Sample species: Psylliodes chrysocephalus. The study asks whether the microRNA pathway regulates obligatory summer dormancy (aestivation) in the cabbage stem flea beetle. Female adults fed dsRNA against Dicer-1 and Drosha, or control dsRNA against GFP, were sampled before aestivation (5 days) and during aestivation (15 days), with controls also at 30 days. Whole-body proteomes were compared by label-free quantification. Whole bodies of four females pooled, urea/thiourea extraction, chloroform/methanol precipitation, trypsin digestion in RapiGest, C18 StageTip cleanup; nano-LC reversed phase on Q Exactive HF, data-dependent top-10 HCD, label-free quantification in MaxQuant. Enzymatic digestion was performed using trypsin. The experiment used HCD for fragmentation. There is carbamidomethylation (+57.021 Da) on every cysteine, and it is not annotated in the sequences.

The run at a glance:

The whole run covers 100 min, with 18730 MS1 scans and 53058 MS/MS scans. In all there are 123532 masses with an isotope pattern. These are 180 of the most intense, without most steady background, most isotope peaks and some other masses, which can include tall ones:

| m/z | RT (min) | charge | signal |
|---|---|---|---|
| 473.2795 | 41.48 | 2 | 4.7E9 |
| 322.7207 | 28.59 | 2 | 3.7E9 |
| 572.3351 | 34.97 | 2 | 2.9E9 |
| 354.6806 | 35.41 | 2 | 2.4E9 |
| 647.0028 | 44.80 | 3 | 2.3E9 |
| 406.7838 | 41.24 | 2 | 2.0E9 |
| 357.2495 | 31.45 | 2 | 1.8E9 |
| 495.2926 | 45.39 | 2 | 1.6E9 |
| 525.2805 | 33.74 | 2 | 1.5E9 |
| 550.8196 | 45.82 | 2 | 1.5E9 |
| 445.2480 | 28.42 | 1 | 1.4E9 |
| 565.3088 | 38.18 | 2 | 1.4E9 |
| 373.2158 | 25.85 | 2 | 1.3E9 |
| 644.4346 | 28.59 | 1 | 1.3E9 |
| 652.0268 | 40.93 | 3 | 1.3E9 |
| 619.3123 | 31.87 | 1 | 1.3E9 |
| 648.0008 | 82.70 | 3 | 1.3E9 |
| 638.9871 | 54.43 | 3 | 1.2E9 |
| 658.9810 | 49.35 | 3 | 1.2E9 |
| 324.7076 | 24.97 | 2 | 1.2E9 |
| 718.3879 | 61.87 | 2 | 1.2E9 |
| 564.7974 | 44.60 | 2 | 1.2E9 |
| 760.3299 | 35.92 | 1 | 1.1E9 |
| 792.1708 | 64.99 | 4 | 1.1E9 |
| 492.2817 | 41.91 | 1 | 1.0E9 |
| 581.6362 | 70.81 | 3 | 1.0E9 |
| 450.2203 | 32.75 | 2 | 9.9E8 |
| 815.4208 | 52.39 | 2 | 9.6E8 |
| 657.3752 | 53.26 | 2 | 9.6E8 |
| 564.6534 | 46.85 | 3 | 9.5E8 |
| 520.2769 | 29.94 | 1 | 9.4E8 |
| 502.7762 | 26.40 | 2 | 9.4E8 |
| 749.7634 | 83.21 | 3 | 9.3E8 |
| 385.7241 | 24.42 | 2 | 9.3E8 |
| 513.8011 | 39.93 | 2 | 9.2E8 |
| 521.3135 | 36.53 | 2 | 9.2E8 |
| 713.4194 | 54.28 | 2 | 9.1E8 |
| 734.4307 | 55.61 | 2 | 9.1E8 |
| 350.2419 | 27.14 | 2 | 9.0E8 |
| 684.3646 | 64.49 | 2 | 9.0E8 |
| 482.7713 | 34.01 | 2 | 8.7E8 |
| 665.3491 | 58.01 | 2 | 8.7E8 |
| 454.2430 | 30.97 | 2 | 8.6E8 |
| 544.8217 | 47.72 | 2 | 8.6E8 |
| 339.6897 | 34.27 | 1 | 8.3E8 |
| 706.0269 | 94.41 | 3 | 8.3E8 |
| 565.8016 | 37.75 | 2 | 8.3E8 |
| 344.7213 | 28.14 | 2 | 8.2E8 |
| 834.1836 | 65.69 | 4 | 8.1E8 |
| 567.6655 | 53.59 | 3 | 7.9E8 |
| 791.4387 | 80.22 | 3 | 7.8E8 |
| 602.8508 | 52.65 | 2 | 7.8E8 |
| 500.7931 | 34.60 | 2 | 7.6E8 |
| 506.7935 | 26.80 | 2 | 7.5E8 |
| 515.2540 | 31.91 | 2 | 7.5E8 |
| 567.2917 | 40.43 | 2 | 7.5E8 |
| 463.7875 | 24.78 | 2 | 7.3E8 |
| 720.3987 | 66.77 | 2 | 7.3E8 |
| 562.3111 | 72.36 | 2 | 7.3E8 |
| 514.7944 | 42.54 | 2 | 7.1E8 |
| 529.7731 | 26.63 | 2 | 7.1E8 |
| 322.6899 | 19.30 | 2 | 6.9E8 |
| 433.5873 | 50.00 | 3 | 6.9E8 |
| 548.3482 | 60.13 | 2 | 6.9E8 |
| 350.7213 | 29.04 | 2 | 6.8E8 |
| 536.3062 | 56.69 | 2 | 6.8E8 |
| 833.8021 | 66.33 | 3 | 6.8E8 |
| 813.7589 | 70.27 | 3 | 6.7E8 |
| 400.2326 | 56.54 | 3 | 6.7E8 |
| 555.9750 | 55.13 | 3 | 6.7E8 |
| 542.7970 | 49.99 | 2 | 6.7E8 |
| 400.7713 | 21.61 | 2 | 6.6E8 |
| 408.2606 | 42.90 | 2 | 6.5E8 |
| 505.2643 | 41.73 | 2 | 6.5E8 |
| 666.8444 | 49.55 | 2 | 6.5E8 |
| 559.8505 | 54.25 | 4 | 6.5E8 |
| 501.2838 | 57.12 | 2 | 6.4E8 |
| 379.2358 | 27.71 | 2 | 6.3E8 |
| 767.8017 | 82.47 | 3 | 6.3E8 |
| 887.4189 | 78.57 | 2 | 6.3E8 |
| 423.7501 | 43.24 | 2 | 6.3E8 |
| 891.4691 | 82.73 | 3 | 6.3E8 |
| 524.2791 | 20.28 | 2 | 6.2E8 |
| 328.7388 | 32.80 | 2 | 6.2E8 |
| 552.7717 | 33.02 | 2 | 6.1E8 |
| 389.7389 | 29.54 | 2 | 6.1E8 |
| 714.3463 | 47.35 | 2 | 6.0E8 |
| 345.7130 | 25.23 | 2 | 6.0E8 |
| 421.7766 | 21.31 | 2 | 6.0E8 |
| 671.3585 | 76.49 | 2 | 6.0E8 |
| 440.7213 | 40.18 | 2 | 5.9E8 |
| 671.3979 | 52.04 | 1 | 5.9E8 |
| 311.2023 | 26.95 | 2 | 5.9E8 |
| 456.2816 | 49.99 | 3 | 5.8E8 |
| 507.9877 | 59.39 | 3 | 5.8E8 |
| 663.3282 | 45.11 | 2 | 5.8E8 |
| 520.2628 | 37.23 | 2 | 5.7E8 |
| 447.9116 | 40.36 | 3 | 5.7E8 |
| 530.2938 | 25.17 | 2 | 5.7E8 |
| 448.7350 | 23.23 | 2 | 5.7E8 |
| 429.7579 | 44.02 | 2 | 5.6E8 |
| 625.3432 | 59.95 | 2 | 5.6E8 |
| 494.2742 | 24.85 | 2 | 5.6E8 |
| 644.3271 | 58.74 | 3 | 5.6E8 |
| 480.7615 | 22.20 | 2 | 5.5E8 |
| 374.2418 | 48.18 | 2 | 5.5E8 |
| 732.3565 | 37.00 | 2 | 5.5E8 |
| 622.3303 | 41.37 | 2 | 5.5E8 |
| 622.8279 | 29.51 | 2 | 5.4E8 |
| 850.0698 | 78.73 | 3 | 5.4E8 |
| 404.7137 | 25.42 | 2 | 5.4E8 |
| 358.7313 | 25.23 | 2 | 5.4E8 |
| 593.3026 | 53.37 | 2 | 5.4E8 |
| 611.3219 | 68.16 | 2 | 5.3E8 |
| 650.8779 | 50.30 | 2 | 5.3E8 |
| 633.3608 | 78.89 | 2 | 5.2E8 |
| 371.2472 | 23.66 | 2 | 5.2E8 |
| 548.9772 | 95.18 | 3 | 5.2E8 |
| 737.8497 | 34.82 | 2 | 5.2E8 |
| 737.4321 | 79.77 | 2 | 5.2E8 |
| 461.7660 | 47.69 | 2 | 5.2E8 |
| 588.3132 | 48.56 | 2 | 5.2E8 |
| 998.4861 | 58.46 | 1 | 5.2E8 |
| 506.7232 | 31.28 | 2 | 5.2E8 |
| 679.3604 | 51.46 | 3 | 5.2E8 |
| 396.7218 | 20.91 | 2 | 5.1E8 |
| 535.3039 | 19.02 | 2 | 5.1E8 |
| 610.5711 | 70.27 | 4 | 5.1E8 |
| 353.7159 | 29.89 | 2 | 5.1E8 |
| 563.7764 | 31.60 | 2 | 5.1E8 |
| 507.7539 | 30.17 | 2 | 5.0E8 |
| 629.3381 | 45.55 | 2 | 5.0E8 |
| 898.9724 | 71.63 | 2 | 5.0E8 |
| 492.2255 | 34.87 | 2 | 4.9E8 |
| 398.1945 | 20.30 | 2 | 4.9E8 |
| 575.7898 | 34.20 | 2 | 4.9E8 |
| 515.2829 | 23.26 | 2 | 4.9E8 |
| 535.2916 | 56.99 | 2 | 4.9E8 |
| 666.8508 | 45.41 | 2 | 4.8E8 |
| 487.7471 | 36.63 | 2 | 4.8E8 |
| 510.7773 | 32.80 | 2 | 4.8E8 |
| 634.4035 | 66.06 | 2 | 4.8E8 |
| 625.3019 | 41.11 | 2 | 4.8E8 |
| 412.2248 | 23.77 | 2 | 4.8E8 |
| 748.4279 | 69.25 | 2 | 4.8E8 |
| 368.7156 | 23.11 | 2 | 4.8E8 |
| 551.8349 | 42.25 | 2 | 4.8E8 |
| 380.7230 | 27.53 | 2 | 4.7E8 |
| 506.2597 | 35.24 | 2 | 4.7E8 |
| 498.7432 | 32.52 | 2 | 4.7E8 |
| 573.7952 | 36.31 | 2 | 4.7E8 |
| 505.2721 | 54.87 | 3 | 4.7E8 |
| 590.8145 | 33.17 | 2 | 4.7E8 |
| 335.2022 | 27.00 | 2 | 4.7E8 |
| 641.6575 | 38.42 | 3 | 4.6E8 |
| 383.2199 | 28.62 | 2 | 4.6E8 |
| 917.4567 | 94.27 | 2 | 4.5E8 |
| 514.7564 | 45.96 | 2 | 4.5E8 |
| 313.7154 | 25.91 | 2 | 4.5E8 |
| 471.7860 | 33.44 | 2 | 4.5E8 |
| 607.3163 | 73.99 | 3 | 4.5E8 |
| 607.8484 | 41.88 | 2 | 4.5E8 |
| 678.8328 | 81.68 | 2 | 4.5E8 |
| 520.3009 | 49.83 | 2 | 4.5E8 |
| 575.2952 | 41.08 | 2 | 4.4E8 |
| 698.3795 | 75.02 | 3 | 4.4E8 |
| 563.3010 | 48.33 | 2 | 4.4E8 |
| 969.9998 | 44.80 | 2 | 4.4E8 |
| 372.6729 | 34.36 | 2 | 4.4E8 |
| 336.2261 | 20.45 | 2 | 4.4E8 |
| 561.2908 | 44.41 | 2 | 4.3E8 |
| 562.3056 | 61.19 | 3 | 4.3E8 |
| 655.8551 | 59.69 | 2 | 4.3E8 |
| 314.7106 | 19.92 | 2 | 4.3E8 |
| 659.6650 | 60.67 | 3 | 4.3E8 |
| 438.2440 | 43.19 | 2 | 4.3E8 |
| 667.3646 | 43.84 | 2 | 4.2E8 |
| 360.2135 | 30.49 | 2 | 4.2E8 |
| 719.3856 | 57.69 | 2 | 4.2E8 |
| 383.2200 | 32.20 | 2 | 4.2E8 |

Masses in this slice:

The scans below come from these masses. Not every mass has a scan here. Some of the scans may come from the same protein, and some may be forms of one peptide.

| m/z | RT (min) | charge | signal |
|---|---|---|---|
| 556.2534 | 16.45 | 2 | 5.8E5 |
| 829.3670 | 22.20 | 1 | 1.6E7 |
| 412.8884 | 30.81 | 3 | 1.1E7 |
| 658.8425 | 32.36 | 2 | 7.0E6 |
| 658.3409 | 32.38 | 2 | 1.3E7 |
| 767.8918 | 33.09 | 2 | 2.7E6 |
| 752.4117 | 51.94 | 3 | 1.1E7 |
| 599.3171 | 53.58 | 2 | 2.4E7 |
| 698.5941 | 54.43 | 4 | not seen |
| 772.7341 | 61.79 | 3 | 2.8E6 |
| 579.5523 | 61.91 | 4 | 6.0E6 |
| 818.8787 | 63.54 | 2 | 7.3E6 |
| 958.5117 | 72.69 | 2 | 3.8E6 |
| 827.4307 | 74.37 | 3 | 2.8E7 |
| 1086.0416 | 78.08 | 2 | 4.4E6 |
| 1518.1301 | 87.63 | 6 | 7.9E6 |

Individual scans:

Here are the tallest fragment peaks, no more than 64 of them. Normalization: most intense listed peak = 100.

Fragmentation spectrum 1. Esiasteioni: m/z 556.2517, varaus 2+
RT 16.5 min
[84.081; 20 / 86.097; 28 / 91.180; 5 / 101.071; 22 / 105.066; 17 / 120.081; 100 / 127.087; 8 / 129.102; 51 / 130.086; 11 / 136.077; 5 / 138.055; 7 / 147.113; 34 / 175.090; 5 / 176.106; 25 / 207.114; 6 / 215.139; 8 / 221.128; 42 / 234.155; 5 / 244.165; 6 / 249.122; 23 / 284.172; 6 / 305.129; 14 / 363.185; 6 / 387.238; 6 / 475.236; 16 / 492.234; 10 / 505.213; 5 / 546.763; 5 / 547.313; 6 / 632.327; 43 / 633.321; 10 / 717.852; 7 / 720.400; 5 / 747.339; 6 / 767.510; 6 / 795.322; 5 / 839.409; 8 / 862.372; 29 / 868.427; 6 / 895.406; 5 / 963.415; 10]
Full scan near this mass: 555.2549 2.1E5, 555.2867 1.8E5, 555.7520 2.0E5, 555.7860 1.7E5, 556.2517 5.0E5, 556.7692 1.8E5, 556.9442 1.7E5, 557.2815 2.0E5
Fragment matches: 84.081 [immonium K-NH3]; 120.081 [immonium F]; 129.102 [y1-H2O]; 130.086 [y1-NH3]; 147.113 [y1]; 221.128 [a2]; 249.122 [b2]; 363.185 [y3]; 632.327 [y6]; 747.339 [y7]; 862.372 [y8]; 963.415 [y9]
Peptide call: FTDDPTASEK picked at isotope +1 (0.99)

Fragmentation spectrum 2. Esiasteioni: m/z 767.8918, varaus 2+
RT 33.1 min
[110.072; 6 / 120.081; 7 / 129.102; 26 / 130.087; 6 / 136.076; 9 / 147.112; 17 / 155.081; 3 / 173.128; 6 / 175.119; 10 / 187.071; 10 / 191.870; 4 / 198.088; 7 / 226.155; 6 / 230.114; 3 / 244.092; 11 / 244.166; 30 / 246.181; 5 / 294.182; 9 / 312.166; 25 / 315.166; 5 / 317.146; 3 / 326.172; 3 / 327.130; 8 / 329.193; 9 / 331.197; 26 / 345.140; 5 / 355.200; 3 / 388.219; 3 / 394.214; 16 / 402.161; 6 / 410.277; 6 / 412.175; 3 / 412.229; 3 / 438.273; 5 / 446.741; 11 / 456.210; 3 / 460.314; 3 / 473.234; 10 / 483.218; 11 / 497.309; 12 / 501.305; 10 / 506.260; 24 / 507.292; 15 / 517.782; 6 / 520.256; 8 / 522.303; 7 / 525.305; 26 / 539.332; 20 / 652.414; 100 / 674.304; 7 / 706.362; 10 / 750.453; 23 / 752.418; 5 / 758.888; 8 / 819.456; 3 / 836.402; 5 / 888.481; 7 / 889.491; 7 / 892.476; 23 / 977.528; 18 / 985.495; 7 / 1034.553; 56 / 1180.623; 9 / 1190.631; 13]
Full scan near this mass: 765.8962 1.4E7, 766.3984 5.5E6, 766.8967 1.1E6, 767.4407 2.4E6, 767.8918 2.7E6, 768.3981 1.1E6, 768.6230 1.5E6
Fragment matches: 129.102 [y1-H2O]; 130.087 [y1-NH3]; 136.076 [immonium Y]; 147.112 [y1]; 198.088 [b3-H2O]; 244.092 [int GEG]; 246.181 [y2]; 317.146 [a4]; 327.130 [b4-H2O]; 345.140 [b4]; 402.161 [b5]; 460.314 [y4]; 483.218 [b6-H2O]; 517.782 [y9 2+]; 752.418 [y6]; 758.888 [precursor-H2O 2+]; 977.528 [y8]; 1034.553 [y9]; 1190.631 [y11]
Peptide call: ASGEGVGPQEYTLVK (0.99)

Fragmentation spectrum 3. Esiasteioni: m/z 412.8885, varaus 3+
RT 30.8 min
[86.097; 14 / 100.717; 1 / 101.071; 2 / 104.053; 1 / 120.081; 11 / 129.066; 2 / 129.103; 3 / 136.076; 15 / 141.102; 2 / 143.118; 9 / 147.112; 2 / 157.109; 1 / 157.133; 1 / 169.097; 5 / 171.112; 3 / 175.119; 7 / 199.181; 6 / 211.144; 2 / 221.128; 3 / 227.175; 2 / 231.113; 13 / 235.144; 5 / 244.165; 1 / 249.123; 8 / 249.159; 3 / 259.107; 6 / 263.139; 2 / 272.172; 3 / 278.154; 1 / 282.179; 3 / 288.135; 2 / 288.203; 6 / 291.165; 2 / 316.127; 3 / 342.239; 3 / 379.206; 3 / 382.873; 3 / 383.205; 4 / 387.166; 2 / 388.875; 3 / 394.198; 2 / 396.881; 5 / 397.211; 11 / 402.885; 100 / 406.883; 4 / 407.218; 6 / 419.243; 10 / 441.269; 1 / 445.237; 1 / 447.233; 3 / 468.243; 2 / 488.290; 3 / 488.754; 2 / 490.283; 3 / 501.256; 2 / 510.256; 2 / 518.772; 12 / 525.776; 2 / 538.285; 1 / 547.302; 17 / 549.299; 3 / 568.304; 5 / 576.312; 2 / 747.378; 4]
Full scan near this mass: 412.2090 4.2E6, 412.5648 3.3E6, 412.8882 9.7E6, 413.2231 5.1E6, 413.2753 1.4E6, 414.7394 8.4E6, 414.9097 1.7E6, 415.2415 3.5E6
Fragment matches: 86.097 [immonium L/I]; 101.071 [immonium Q]; 104.053 [immonium M]; 120.081 [immonium F]; 157.109 [y1-H2O]; 175.119 [y1]; 288.203 [y2]; 397.211 [b4-NH3]; 406.883 [precursor-H2O 3+]; 407.218 [precursor-H2O 3+ M+1]; 419.243 [y3]; 490.283 [y4]; 547.302 [y5]
Peptide call: LTAQEFGAMLR (0.90)

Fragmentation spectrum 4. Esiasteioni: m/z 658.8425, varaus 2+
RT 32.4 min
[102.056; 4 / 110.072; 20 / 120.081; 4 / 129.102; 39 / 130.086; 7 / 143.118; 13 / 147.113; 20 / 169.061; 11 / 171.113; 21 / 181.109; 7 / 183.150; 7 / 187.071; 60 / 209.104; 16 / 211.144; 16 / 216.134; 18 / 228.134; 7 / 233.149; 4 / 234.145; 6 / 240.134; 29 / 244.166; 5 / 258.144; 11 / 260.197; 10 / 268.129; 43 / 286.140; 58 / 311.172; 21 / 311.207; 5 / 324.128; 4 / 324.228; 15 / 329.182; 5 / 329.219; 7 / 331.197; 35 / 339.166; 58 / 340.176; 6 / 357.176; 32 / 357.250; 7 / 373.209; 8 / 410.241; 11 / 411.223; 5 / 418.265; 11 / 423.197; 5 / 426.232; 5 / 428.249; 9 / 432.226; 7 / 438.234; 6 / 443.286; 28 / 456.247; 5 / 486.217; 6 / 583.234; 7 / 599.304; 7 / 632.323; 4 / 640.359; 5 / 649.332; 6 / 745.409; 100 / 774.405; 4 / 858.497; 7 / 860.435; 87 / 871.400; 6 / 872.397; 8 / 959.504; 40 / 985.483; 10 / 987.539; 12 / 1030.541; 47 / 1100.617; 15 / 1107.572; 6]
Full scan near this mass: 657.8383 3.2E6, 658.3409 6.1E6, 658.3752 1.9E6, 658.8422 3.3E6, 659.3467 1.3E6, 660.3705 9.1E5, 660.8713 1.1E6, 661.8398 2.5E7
Fragment matches: 102.056 [a1]; 129.102 [y1-H2O]; 130.086 [y1-NH3]; 143.118 [int VA-CO]; 147.113 [y1]; 169.061 [b2-H2O]; 171.113 [int VA]; 187.071 [b2]; 228.134 [int GVA]; 258.144 [a3]; 260.197 [y2]; 268.129 [b3-H2O]; 286.140 [b3]; 329.182 [a4]; 339.166 [b4-H2O]; 357.176 [b4]; 373.209 [y7 2+]; 418.265 [y4]; 428.249 [a5]; 438.234 [b5-H2O]; 456.247 [b5]; 486.217 [int PTESA]; 599.304 [int PTESAL]; 649.332 [precursor-H2O 2+]; 745.409 [y7]; 860.435 [y8]; 959.504 [y9]; 1030.541 [y10]
Peptide call: EGVAVDPTESALK picked at isotope +1 (0.99)

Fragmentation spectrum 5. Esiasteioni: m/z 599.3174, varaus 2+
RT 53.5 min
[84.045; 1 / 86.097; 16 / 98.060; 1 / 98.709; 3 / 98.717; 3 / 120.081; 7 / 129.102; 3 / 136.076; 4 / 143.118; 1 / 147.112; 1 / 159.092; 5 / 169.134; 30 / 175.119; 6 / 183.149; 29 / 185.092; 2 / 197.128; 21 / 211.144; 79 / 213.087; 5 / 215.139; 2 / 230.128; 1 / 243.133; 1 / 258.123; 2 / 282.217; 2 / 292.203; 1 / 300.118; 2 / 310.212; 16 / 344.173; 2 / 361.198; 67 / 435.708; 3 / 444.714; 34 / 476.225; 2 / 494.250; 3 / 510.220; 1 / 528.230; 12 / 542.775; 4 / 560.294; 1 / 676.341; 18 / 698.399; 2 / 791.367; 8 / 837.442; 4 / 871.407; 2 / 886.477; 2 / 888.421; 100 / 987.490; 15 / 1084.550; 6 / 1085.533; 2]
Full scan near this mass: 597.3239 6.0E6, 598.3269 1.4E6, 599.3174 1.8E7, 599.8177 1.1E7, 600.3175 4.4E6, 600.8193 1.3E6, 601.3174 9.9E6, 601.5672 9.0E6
Fragment matches: 86.097 [immonium L/I]; 159.092 [immonium W]; 169.134 [int PV-CO]; 175.119 [y1]; 183.149 [a2]; 185.092 [int PD-CO]; 197.128 [int PV]; 211.144 [b2]; 213.087 [int PD]; 282.217 [a3]; 292.203 [b3-H2O]; 300.118 [int PDS]; 310.212 [b3]; 344.173 [y2-NH3]; 361.198 [y2]; 435.708 [y7-H2O 2+]; 444.714 [y7 2+]; 476.225 [y3]; 494.250 [y8 2+]; 528.230 [int PDSID]; 542.775 [y9 2+]; 676.341 [y5]; 791.367 [y6]; 837.442 [b8]; 888.421 [y7]; 987.490 [y8]; 1084.550 [y9]
Peptide call: LPVPDSIDWR (0.99)

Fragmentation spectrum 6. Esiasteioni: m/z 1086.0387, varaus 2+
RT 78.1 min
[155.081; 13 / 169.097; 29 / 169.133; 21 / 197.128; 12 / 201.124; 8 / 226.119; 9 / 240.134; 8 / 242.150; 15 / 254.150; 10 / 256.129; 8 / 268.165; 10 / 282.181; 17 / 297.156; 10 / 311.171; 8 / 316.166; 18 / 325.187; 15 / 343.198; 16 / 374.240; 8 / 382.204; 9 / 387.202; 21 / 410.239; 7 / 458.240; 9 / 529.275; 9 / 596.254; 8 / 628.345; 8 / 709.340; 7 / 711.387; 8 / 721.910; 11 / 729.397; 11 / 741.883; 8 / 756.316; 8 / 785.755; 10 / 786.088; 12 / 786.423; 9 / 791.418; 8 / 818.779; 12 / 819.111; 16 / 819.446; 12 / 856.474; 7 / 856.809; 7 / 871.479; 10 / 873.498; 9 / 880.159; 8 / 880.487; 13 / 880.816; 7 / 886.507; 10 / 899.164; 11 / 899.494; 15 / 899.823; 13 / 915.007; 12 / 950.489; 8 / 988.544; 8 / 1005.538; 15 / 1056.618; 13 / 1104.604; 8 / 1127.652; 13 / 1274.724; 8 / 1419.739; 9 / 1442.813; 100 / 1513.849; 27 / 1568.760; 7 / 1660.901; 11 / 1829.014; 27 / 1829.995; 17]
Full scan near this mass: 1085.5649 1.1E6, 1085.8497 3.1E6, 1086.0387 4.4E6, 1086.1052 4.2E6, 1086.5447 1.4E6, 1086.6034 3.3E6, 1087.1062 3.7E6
Fragment matches: 256.129 [b3]; 374.240 [y3]; 1005.538 [y8]; 1104.604 [y9]; 1419.739 [y12]
Peptide call: TGPFN[+0.9840]SFSDLVFQNEINLK (0.70); alternatively TGPFNSFSDLVFQNEINLK picked at isotope +1 (0.05); alternatively anything else (0.25)
Either deamidation, or the instrument picked a heavier isotope.

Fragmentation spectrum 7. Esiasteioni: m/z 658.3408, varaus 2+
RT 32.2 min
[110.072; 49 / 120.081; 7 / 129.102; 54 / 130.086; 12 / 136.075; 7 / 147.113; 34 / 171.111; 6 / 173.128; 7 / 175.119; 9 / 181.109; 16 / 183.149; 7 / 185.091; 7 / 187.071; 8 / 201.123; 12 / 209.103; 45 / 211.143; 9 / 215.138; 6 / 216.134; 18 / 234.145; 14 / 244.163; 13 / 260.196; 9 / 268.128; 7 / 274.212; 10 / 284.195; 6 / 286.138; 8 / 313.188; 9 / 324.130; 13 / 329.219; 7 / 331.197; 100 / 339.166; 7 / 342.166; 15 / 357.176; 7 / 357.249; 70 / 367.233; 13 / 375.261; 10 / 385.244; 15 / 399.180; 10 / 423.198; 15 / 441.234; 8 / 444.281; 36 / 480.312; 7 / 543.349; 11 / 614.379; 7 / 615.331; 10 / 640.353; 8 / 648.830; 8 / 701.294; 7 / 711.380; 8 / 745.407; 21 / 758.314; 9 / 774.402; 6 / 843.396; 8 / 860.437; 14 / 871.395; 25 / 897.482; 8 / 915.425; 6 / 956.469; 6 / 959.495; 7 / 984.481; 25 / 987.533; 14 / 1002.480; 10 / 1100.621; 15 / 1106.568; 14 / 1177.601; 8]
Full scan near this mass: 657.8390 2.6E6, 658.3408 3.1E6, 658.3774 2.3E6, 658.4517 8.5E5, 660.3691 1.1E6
Fragment matches: 129.102 [y1-H2O]; 130.086 [y1-NH3]; 147.113 [y1]; 187.071 [b2]; 260.196 [y2]; 268.128 [b3-H2O]; 286.138 [b3]; 339.166 [b4-H2O]; 357.176 [b4]; 745.407 [y7]; 860.437 [y8]; 959.495 [y9]
Peptide call: EGVAVDPTESALK (0.90)
Likely also present: HADVYDGLLPSK [z=2] - 209.103 [b2]; 234.145 [y2]; 324.130 [b3]; 331.197 [y3]; 423.198 [b4]; 444.281 [y4]; 758.314 [b7]; 871.395 [b8]; 984.481 [b9]; 1106.568 [y10]; 1177.601 [y11]

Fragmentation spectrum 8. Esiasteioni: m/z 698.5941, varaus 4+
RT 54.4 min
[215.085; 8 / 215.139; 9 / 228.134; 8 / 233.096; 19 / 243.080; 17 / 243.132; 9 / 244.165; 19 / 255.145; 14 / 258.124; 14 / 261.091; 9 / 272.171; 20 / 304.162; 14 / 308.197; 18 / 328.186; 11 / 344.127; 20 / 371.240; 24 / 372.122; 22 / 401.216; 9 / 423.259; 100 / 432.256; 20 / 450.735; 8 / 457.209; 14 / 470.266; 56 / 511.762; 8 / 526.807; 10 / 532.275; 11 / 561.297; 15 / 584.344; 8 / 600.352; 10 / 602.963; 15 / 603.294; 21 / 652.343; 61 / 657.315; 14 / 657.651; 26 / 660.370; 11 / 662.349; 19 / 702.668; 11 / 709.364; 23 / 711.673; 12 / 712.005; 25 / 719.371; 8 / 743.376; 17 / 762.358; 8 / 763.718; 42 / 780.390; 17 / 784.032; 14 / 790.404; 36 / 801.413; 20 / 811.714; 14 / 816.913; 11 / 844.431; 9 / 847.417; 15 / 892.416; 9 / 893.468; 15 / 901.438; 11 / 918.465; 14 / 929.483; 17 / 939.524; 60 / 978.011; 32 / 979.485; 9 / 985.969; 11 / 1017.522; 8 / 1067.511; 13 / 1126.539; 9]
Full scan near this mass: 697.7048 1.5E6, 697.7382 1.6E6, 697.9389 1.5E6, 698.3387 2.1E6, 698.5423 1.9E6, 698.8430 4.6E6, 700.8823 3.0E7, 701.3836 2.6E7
Fragment matches: 233.096 [a2]; 243.080 [b2-H2O]; 258.124 [y4-NH3 2+]; 261.091 [b2]; 304.162 [y2]; 372.122 [b3-H2O]; 532.275 [y4]; 652.343 [y16 3+]; 660.370 [y5]; 709.364 [y18 3+]; 743.376 [y12 2+]; 763.718 [y19 3+]; 801.413 [y20 3+]; 816.913 [y13 2+]; 844.431 [y21 3+]; 929.483 [y15 2+]; 978.011 [y16 2+]; 1017.522 [y8]
Peptide call: EMELYGNPPKFPEIEEEVKVEER (0.99)

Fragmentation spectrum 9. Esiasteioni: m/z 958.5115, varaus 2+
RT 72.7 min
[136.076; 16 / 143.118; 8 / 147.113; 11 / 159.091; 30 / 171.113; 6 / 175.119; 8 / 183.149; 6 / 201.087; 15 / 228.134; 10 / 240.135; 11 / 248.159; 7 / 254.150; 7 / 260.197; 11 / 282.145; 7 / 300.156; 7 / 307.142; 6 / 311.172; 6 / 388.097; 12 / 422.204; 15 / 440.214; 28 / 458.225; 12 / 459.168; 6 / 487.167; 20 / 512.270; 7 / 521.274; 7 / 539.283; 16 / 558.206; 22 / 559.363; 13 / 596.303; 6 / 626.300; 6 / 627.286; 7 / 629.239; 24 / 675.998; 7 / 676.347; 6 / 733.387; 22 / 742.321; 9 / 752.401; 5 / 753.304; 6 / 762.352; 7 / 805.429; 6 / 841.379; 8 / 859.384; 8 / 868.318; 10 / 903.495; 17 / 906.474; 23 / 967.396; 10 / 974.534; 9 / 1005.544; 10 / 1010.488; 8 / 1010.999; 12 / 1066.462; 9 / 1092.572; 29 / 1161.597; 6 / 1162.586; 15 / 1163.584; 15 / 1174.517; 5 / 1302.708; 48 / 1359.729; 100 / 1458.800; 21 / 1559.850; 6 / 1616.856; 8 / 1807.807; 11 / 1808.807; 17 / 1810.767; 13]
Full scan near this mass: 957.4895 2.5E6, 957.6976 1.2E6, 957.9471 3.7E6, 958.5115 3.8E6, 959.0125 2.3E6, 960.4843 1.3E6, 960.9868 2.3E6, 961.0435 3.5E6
Fragment matches: 143.118 [int AV-CO]; 171.113 [int AV]; 175.119 [y1]; 201.087 [b2]; 228.134 [int AVG]; 254.150 [int VGP]; 282.145 [b3-H2O]; 300.156 [b3]; 440.214 [b5-H2O]; 458.225 [b5]; 539.283 [b6-H2O]; 596.303 [b7-H2O]; 805.429 [y7]; 906.474 [y8]; 1005.544 [y9]; 1092.572 [y10]; 1302.708 [y12]; 1359.729 [y13]; 1458.800 [y14]; 1559.850 [y15]; 1616.856 [y16]
Peptide call: EAVGTVGPISVTMDASLLR (0.99)

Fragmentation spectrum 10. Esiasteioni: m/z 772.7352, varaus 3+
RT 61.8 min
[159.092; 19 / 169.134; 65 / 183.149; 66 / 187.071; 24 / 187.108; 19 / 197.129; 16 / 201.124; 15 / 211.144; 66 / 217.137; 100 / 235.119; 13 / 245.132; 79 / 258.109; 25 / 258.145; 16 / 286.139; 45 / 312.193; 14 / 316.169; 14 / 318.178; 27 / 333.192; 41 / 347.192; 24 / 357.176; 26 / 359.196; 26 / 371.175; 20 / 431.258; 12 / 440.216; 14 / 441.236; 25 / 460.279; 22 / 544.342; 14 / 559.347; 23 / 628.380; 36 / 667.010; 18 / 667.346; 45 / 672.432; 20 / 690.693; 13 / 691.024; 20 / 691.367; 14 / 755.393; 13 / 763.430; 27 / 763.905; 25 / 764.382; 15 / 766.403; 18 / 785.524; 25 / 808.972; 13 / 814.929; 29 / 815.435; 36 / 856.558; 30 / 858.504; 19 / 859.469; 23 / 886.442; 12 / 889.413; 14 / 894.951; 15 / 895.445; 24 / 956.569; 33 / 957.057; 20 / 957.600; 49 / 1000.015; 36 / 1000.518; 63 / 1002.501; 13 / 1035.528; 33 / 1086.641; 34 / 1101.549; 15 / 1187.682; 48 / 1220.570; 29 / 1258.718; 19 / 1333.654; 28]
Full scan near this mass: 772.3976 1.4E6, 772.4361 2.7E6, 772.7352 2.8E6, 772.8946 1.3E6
Fragment matches: 159.092 [immonium W]; 217.137 [a2]; 245.132 [b2]; 316.169 [b3]; 318.178 [y3]; 371.175 [int PIC]; 431.258 [y4]; 544.342 [y5]; 667.010 [y17 3+]; 667.346 [y17 3+ M+1]; 690.693 [y18 3+]; 691.024 [y18 3+ M+1]; 766.403 [y13 2+]; 814.929 [y14 2+]; 815.435 [y14 2+ M+1]; 859.469 [y7]; 886.442 [y15-NH3 2+]; 894.951 [y15 2+]; 895.445 [y15 2+ M+1]; 1000.015 [y17 2+]; 1000.518 [y17 2+ M+1]; 1035.528 [y18 2+]
Peptide call: IMAPICPHVAEHVWELIGNK picked at isotope +2 (0.90)

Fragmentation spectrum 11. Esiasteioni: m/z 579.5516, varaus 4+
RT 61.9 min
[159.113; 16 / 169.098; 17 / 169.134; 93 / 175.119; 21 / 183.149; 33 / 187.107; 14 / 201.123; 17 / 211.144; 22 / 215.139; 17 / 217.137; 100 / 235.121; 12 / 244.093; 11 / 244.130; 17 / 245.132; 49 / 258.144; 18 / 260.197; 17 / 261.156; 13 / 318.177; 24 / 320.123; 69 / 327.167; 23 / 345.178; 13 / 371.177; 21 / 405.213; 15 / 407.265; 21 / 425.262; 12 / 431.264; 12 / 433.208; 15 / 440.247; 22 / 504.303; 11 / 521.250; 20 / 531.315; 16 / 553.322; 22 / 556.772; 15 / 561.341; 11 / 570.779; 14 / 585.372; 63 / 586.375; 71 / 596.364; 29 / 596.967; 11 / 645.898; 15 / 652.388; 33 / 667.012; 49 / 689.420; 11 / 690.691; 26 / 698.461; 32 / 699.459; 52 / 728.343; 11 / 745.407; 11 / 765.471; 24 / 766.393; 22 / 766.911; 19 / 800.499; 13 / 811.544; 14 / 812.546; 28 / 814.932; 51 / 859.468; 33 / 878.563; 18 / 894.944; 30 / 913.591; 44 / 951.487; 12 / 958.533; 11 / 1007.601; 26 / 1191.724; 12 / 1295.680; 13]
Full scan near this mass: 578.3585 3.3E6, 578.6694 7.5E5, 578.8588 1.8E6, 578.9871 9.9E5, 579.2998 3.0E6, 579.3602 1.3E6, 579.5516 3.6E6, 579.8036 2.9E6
Fragment matches: 217.137 [a2]; 244.130 [y2-NH3]; 245.132 [b2]; 261.156 [y2]; 318.177 [y3]; 371.177 [int PIC]; 431.264 [y4]; 596.967 [y15 3+]; 667.012 [y17 3+]; 690.691 [y18 3+]; 814.932 [y14 2+]; 859.468 [y7]; 894.944 [y15 2+]; 951.487 [y16 2+]; 958.533 [y8]; 1295.680 [y11]
Peptide call: IMAPICPHVAEHVWELIGNK picked at isotope +1 (0.99)

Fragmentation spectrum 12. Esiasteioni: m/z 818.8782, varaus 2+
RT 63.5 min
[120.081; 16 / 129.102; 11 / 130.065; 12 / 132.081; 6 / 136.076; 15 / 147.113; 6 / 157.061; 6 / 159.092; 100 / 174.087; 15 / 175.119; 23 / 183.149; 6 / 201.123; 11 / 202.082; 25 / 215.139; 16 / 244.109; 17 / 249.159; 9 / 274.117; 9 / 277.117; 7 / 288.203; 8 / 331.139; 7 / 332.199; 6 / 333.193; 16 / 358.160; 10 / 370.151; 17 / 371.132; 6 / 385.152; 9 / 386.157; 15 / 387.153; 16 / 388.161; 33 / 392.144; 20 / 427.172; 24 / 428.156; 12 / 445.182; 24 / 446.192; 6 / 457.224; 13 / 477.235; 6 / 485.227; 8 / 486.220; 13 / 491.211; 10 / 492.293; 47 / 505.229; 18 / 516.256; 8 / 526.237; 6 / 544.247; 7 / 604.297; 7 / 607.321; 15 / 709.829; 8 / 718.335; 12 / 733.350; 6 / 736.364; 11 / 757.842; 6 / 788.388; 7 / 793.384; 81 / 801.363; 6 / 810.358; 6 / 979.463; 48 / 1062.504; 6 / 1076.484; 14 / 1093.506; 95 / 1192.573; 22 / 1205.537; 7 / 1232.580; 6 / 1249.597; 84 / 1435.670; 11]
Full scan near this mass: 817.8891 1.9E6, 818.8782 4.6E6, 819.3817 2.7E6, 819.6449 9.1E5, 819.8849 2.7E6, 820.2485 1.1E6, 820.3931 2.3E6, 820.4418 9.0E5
Fragment matches: 120.081 [immonium F]; 159.092 [immonium W]; 174.087 [a2]; 175.119 [y1]; 202.082 [b2]; 244.109 [int WG]; 274.117 [int SW]; 288.203 [y2]; 331.139 [int SWG]; 370.151 [b3-H2O]; 371.132 [b3-NH3]; 388.161 [b3]; 427.172 [b4-H2O]; 428.156 [b4-NH3]; 445.182 [b4]; 492.293 [y4]; 516.256 [a5]; 526.237 [b5-H2O]; 544.247 [b5]; 607.321 [y5]; 709.829 [y12-NH3 2+]; 718.335 [y12 2+]; 736.364 [y6]; 793.384 [y7]; 810.358 [precursor-NH3 2+]; 979.463 [y8]; 1076.484 [y9-NH3]; 1093.506 [y9]; 1192.573 [y10]; 1232.580 [y11-NH3]; 1249.597 [y11]; 1435.670 [y12]
Peptide call: NSWGVNWGEDGFLR (0.99)

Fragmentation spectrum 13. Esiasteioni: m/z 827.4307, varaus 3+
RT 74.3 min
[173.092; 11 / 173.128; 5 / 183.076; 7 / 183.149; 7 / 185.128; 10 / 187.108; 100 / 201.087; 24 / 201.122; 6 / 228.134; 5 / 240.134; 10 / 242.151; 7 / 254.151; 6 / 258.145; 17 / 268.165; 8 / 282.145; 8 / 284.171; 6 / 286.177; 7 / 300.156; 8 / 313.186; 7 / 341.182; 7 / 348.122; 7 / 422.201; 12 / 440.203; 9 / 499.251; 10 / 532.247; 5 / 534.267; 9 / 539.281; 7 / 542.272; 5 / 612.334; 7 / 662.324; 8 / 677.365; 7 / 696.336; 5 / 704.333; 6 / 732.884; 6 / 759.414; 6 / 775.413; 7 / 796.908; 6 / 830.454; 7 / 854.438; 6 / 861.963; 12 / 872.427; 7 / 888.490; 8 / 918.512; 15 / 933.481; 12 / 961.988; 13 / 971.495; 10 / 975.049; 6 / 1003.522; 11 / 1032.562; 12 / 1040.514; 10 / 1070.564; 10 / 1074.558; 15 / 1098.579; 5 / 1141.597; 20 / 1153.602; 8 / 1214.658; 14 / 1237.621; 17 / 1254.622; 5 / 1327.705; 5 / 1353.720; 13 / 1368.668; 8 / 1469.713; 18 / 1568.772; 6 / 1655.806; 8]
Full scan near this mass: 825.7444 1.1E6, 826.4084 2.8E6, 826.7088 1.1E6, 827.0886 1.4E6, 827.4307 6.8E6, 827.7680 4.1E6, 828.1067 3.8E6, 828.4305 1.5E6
Fragment matches: 173.092 [a2]; 183.076 [b2-H2O]; 201.087 [b2]; 228.134 [int AVG]; 240.134 [int VGT-H2O]; 254.151 [int VGP]; 258.145 [int VGT]; 268.165 [int GPI]; 282.145 [b3-H2O]; 284.171 [y2]; 300.156 [b3]; 534.267 [y4]; 539.281 [b6-H2O]; 662.324 [y5]; 775.413 [y6]; 888.490 [y7]; 933.481 [y16 2+]; 961.988 [y17 2+]; 1003.522 [y8]; 1074.558 [y9]; 1237.621 [y10]; 1368.668 [y11]; 1469.713 [y12]; 1568.772 [y13]; 1655.806 [y14]
Peptide call: EAVGTVGPISVTMYADLLQSYHK picked at isotope +1 (0.90)

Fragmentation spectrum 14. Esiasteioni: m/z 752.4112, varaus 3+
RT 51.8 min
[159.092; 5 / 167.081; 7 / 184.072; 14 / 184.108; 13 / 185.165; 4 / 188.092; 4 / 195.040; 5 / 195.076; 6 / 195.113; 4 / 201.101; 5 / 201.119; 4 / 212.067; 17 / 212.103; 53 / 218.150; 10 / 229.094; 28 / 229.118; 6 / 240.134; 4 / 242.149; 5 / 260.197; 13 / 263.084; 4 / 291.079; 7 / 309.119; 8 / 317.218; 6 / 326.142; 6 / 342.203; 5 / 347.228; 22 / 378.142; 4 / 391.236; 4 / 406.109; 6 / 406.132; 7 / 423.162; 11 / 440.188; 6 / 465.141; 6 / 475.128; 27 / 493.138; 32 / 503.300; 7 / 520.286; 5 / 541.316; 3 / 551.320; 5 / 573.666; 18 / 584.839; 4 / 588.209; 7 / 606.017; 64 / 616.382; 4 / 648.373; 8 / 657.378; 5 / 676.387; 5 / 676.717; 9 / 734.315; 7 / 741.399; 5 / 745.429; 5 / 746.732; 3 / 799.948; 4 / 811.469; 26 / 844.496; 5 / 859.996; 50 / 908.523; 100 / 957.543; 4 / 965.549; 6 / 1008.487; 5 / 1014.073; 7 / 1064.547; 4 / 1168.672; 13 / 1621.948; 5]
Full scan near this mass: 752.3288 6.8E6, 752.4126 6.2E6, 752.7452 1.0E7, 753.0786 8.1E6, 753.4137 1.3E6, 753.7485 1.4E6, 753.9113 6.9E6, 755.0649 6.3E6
Fragment matches: 159.092 [immonium W]; 184.108 [int NP-CO]; 195.113 [int PP]; 201.101 [a2]; 212.067 [b2-NH3]; 212.103 [int NP]; 218.150 [y2]; 229.094 [b2]; 229.118 [int VE]; 309.119 [b3-NH3]; 317.218 [y3]; 326.142 [b3]; 342.203 [int IVE]; 391.236 [int PPPV]; 423.162 [b4-NH3]; 440.188 [b4]; 503.300 [y4]; 551.320 [int PPVEK]; 584.839 [y10 2+]; 616.382 [y5]; 648.373 [int PPPVEK]; 676.387 [y18 3+]; 676.717 [y18 3+ M+1]; 745.429 [y6]; 746.732 [precursor-NH3 3+]; 811.469 [y14 2+]; 844.496 [y7]; 859.996 [y15 2+]; 908.523 [y16 2+]; 965.549 [y17 2+]; 1014.073 [y18 2+]; 1168.672 [y10]; 1621.948 [y14]
Peptide call: NNPNPPPVEKPNIVEIWVAK (0.99)

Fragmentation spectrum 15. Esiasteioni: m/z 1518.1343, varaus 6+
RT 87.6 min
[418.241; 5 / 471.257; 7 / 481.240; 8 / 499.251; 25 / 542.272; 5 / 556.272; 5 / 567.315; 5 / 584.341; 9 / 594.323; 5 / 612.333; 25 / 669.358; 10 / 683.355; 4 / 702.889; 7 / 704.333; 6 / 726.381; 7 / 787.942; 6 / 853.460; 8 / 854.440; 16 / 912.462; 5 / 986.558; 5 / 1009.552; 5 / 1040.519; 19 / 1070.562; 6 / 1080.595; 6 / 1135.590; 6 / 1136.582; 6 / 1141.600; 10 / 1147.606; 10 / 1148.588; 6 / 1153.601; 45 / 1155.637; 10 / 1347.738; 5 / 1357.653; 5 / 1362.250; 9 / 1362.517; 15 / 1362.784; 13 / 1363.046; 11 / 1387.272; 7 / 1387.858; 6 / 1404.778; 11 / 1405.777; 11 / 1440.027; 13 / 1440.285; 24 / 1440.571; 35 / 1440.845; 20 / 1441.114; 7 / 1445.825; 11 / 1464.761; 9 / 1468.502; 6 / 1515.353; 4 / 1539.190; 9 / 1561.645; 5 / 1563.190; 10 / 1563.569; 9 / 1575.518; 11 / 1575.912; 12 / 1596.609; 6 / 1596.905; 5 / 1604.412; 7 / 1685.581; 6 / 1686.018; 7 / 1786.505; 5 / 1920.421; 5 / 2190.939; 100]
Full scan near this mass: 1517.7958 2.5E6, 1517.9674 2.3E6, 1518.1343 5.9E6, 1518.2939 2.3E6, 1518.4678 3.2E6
Fragment matches: none made
Peptide call: unidentified

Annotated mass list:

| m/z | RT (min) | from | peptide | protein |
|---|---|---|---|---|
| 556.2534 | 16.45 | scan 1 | FTDDPTASEK picked at isotope +1 | leucine--tRNA ligase (A0A9P0G3V0) |
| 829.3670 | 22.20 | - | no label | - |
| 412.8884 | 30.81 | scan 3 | LTAQEFGAMLR | Uncharacterized protein (A0A9P0D9J3) |
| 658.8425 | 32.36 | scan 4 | EGVAVDPTESALK picked at isotope +1 | Uncharacterized protein (A0A9P0D9J3) |
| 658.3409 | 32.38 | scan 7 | EGVAVDPTESALK | Uncharacterized protein (A0A9P0D9J3) |
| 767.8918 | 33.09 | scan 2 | ASGEGVGPQEYTLVK | leucine--tRNA ligase (A0A9P0G3V0) |
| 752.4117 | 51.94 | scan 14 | NNPNPPPVEKPNIVEIWVAK | leucine--tRNA ligase (A0A9P0G3V0) |
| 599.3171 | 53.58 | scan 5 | LPVPDSIDWR | Uncharacterized protein (A0A9P0D9J3) |
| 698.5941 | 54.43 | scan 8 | EMELYGNPPKFPEIEEEVKVEER | leucine--tRNA ligase (A0A9P0G3V0) |
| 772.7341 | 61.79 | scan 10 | IMAPICPHVAEHVWELIGNK picked at isotope +2 | leucine--tRNA ligase (A0A9P0G3V0) |
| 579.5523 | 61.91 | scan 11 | IMAPICPHVAEHVWELIGNK picked at isotope +1 | leucine--tRNA ligase (A0A9P0G3V0) |
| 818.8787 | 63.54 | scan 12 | NSWGVNWGEDGFLR | Uncharacterized protein (A0A9P0D9J3) |
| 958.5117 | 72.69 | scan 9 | EAVGTVGPISVTMDASLLR | a variant or close relative of Uncharacterized protein (A0A9P0D9J3) |
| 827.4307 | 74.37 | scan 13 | EAVGTVGPISVTMYADLLQSYHK picked at isotope +1 | Uncharacterized protein (A0A9P0D9J3) |
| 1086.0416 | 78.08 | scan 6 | TGPFN[+0.9840]SFSDLVFQNEINLK (uncertain) | leucine--tRNA ligase (A0A9P0G3V0), if the peptide is right |
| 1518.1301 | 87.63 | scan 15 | no label | - |

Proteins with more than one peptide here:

- Scans 1, 2, 8, 10, 11 and 14: 5 peptides of leucine--tRNA ligase (PSYICH_LOCUS138, A0A9P0G3V0). These scans cover residues 109-131, 253-267, 858-877, 924-943 and 1041-1050 of its 1176 residues. Scan 6 may belong here too.
- Scans 3, 4, 5, 7, 9, 12 and 13: 6 peptides of Uncharacterized protein (PSYICH_LOCUS13897, A0A9P0D9J3) or of its close relatives.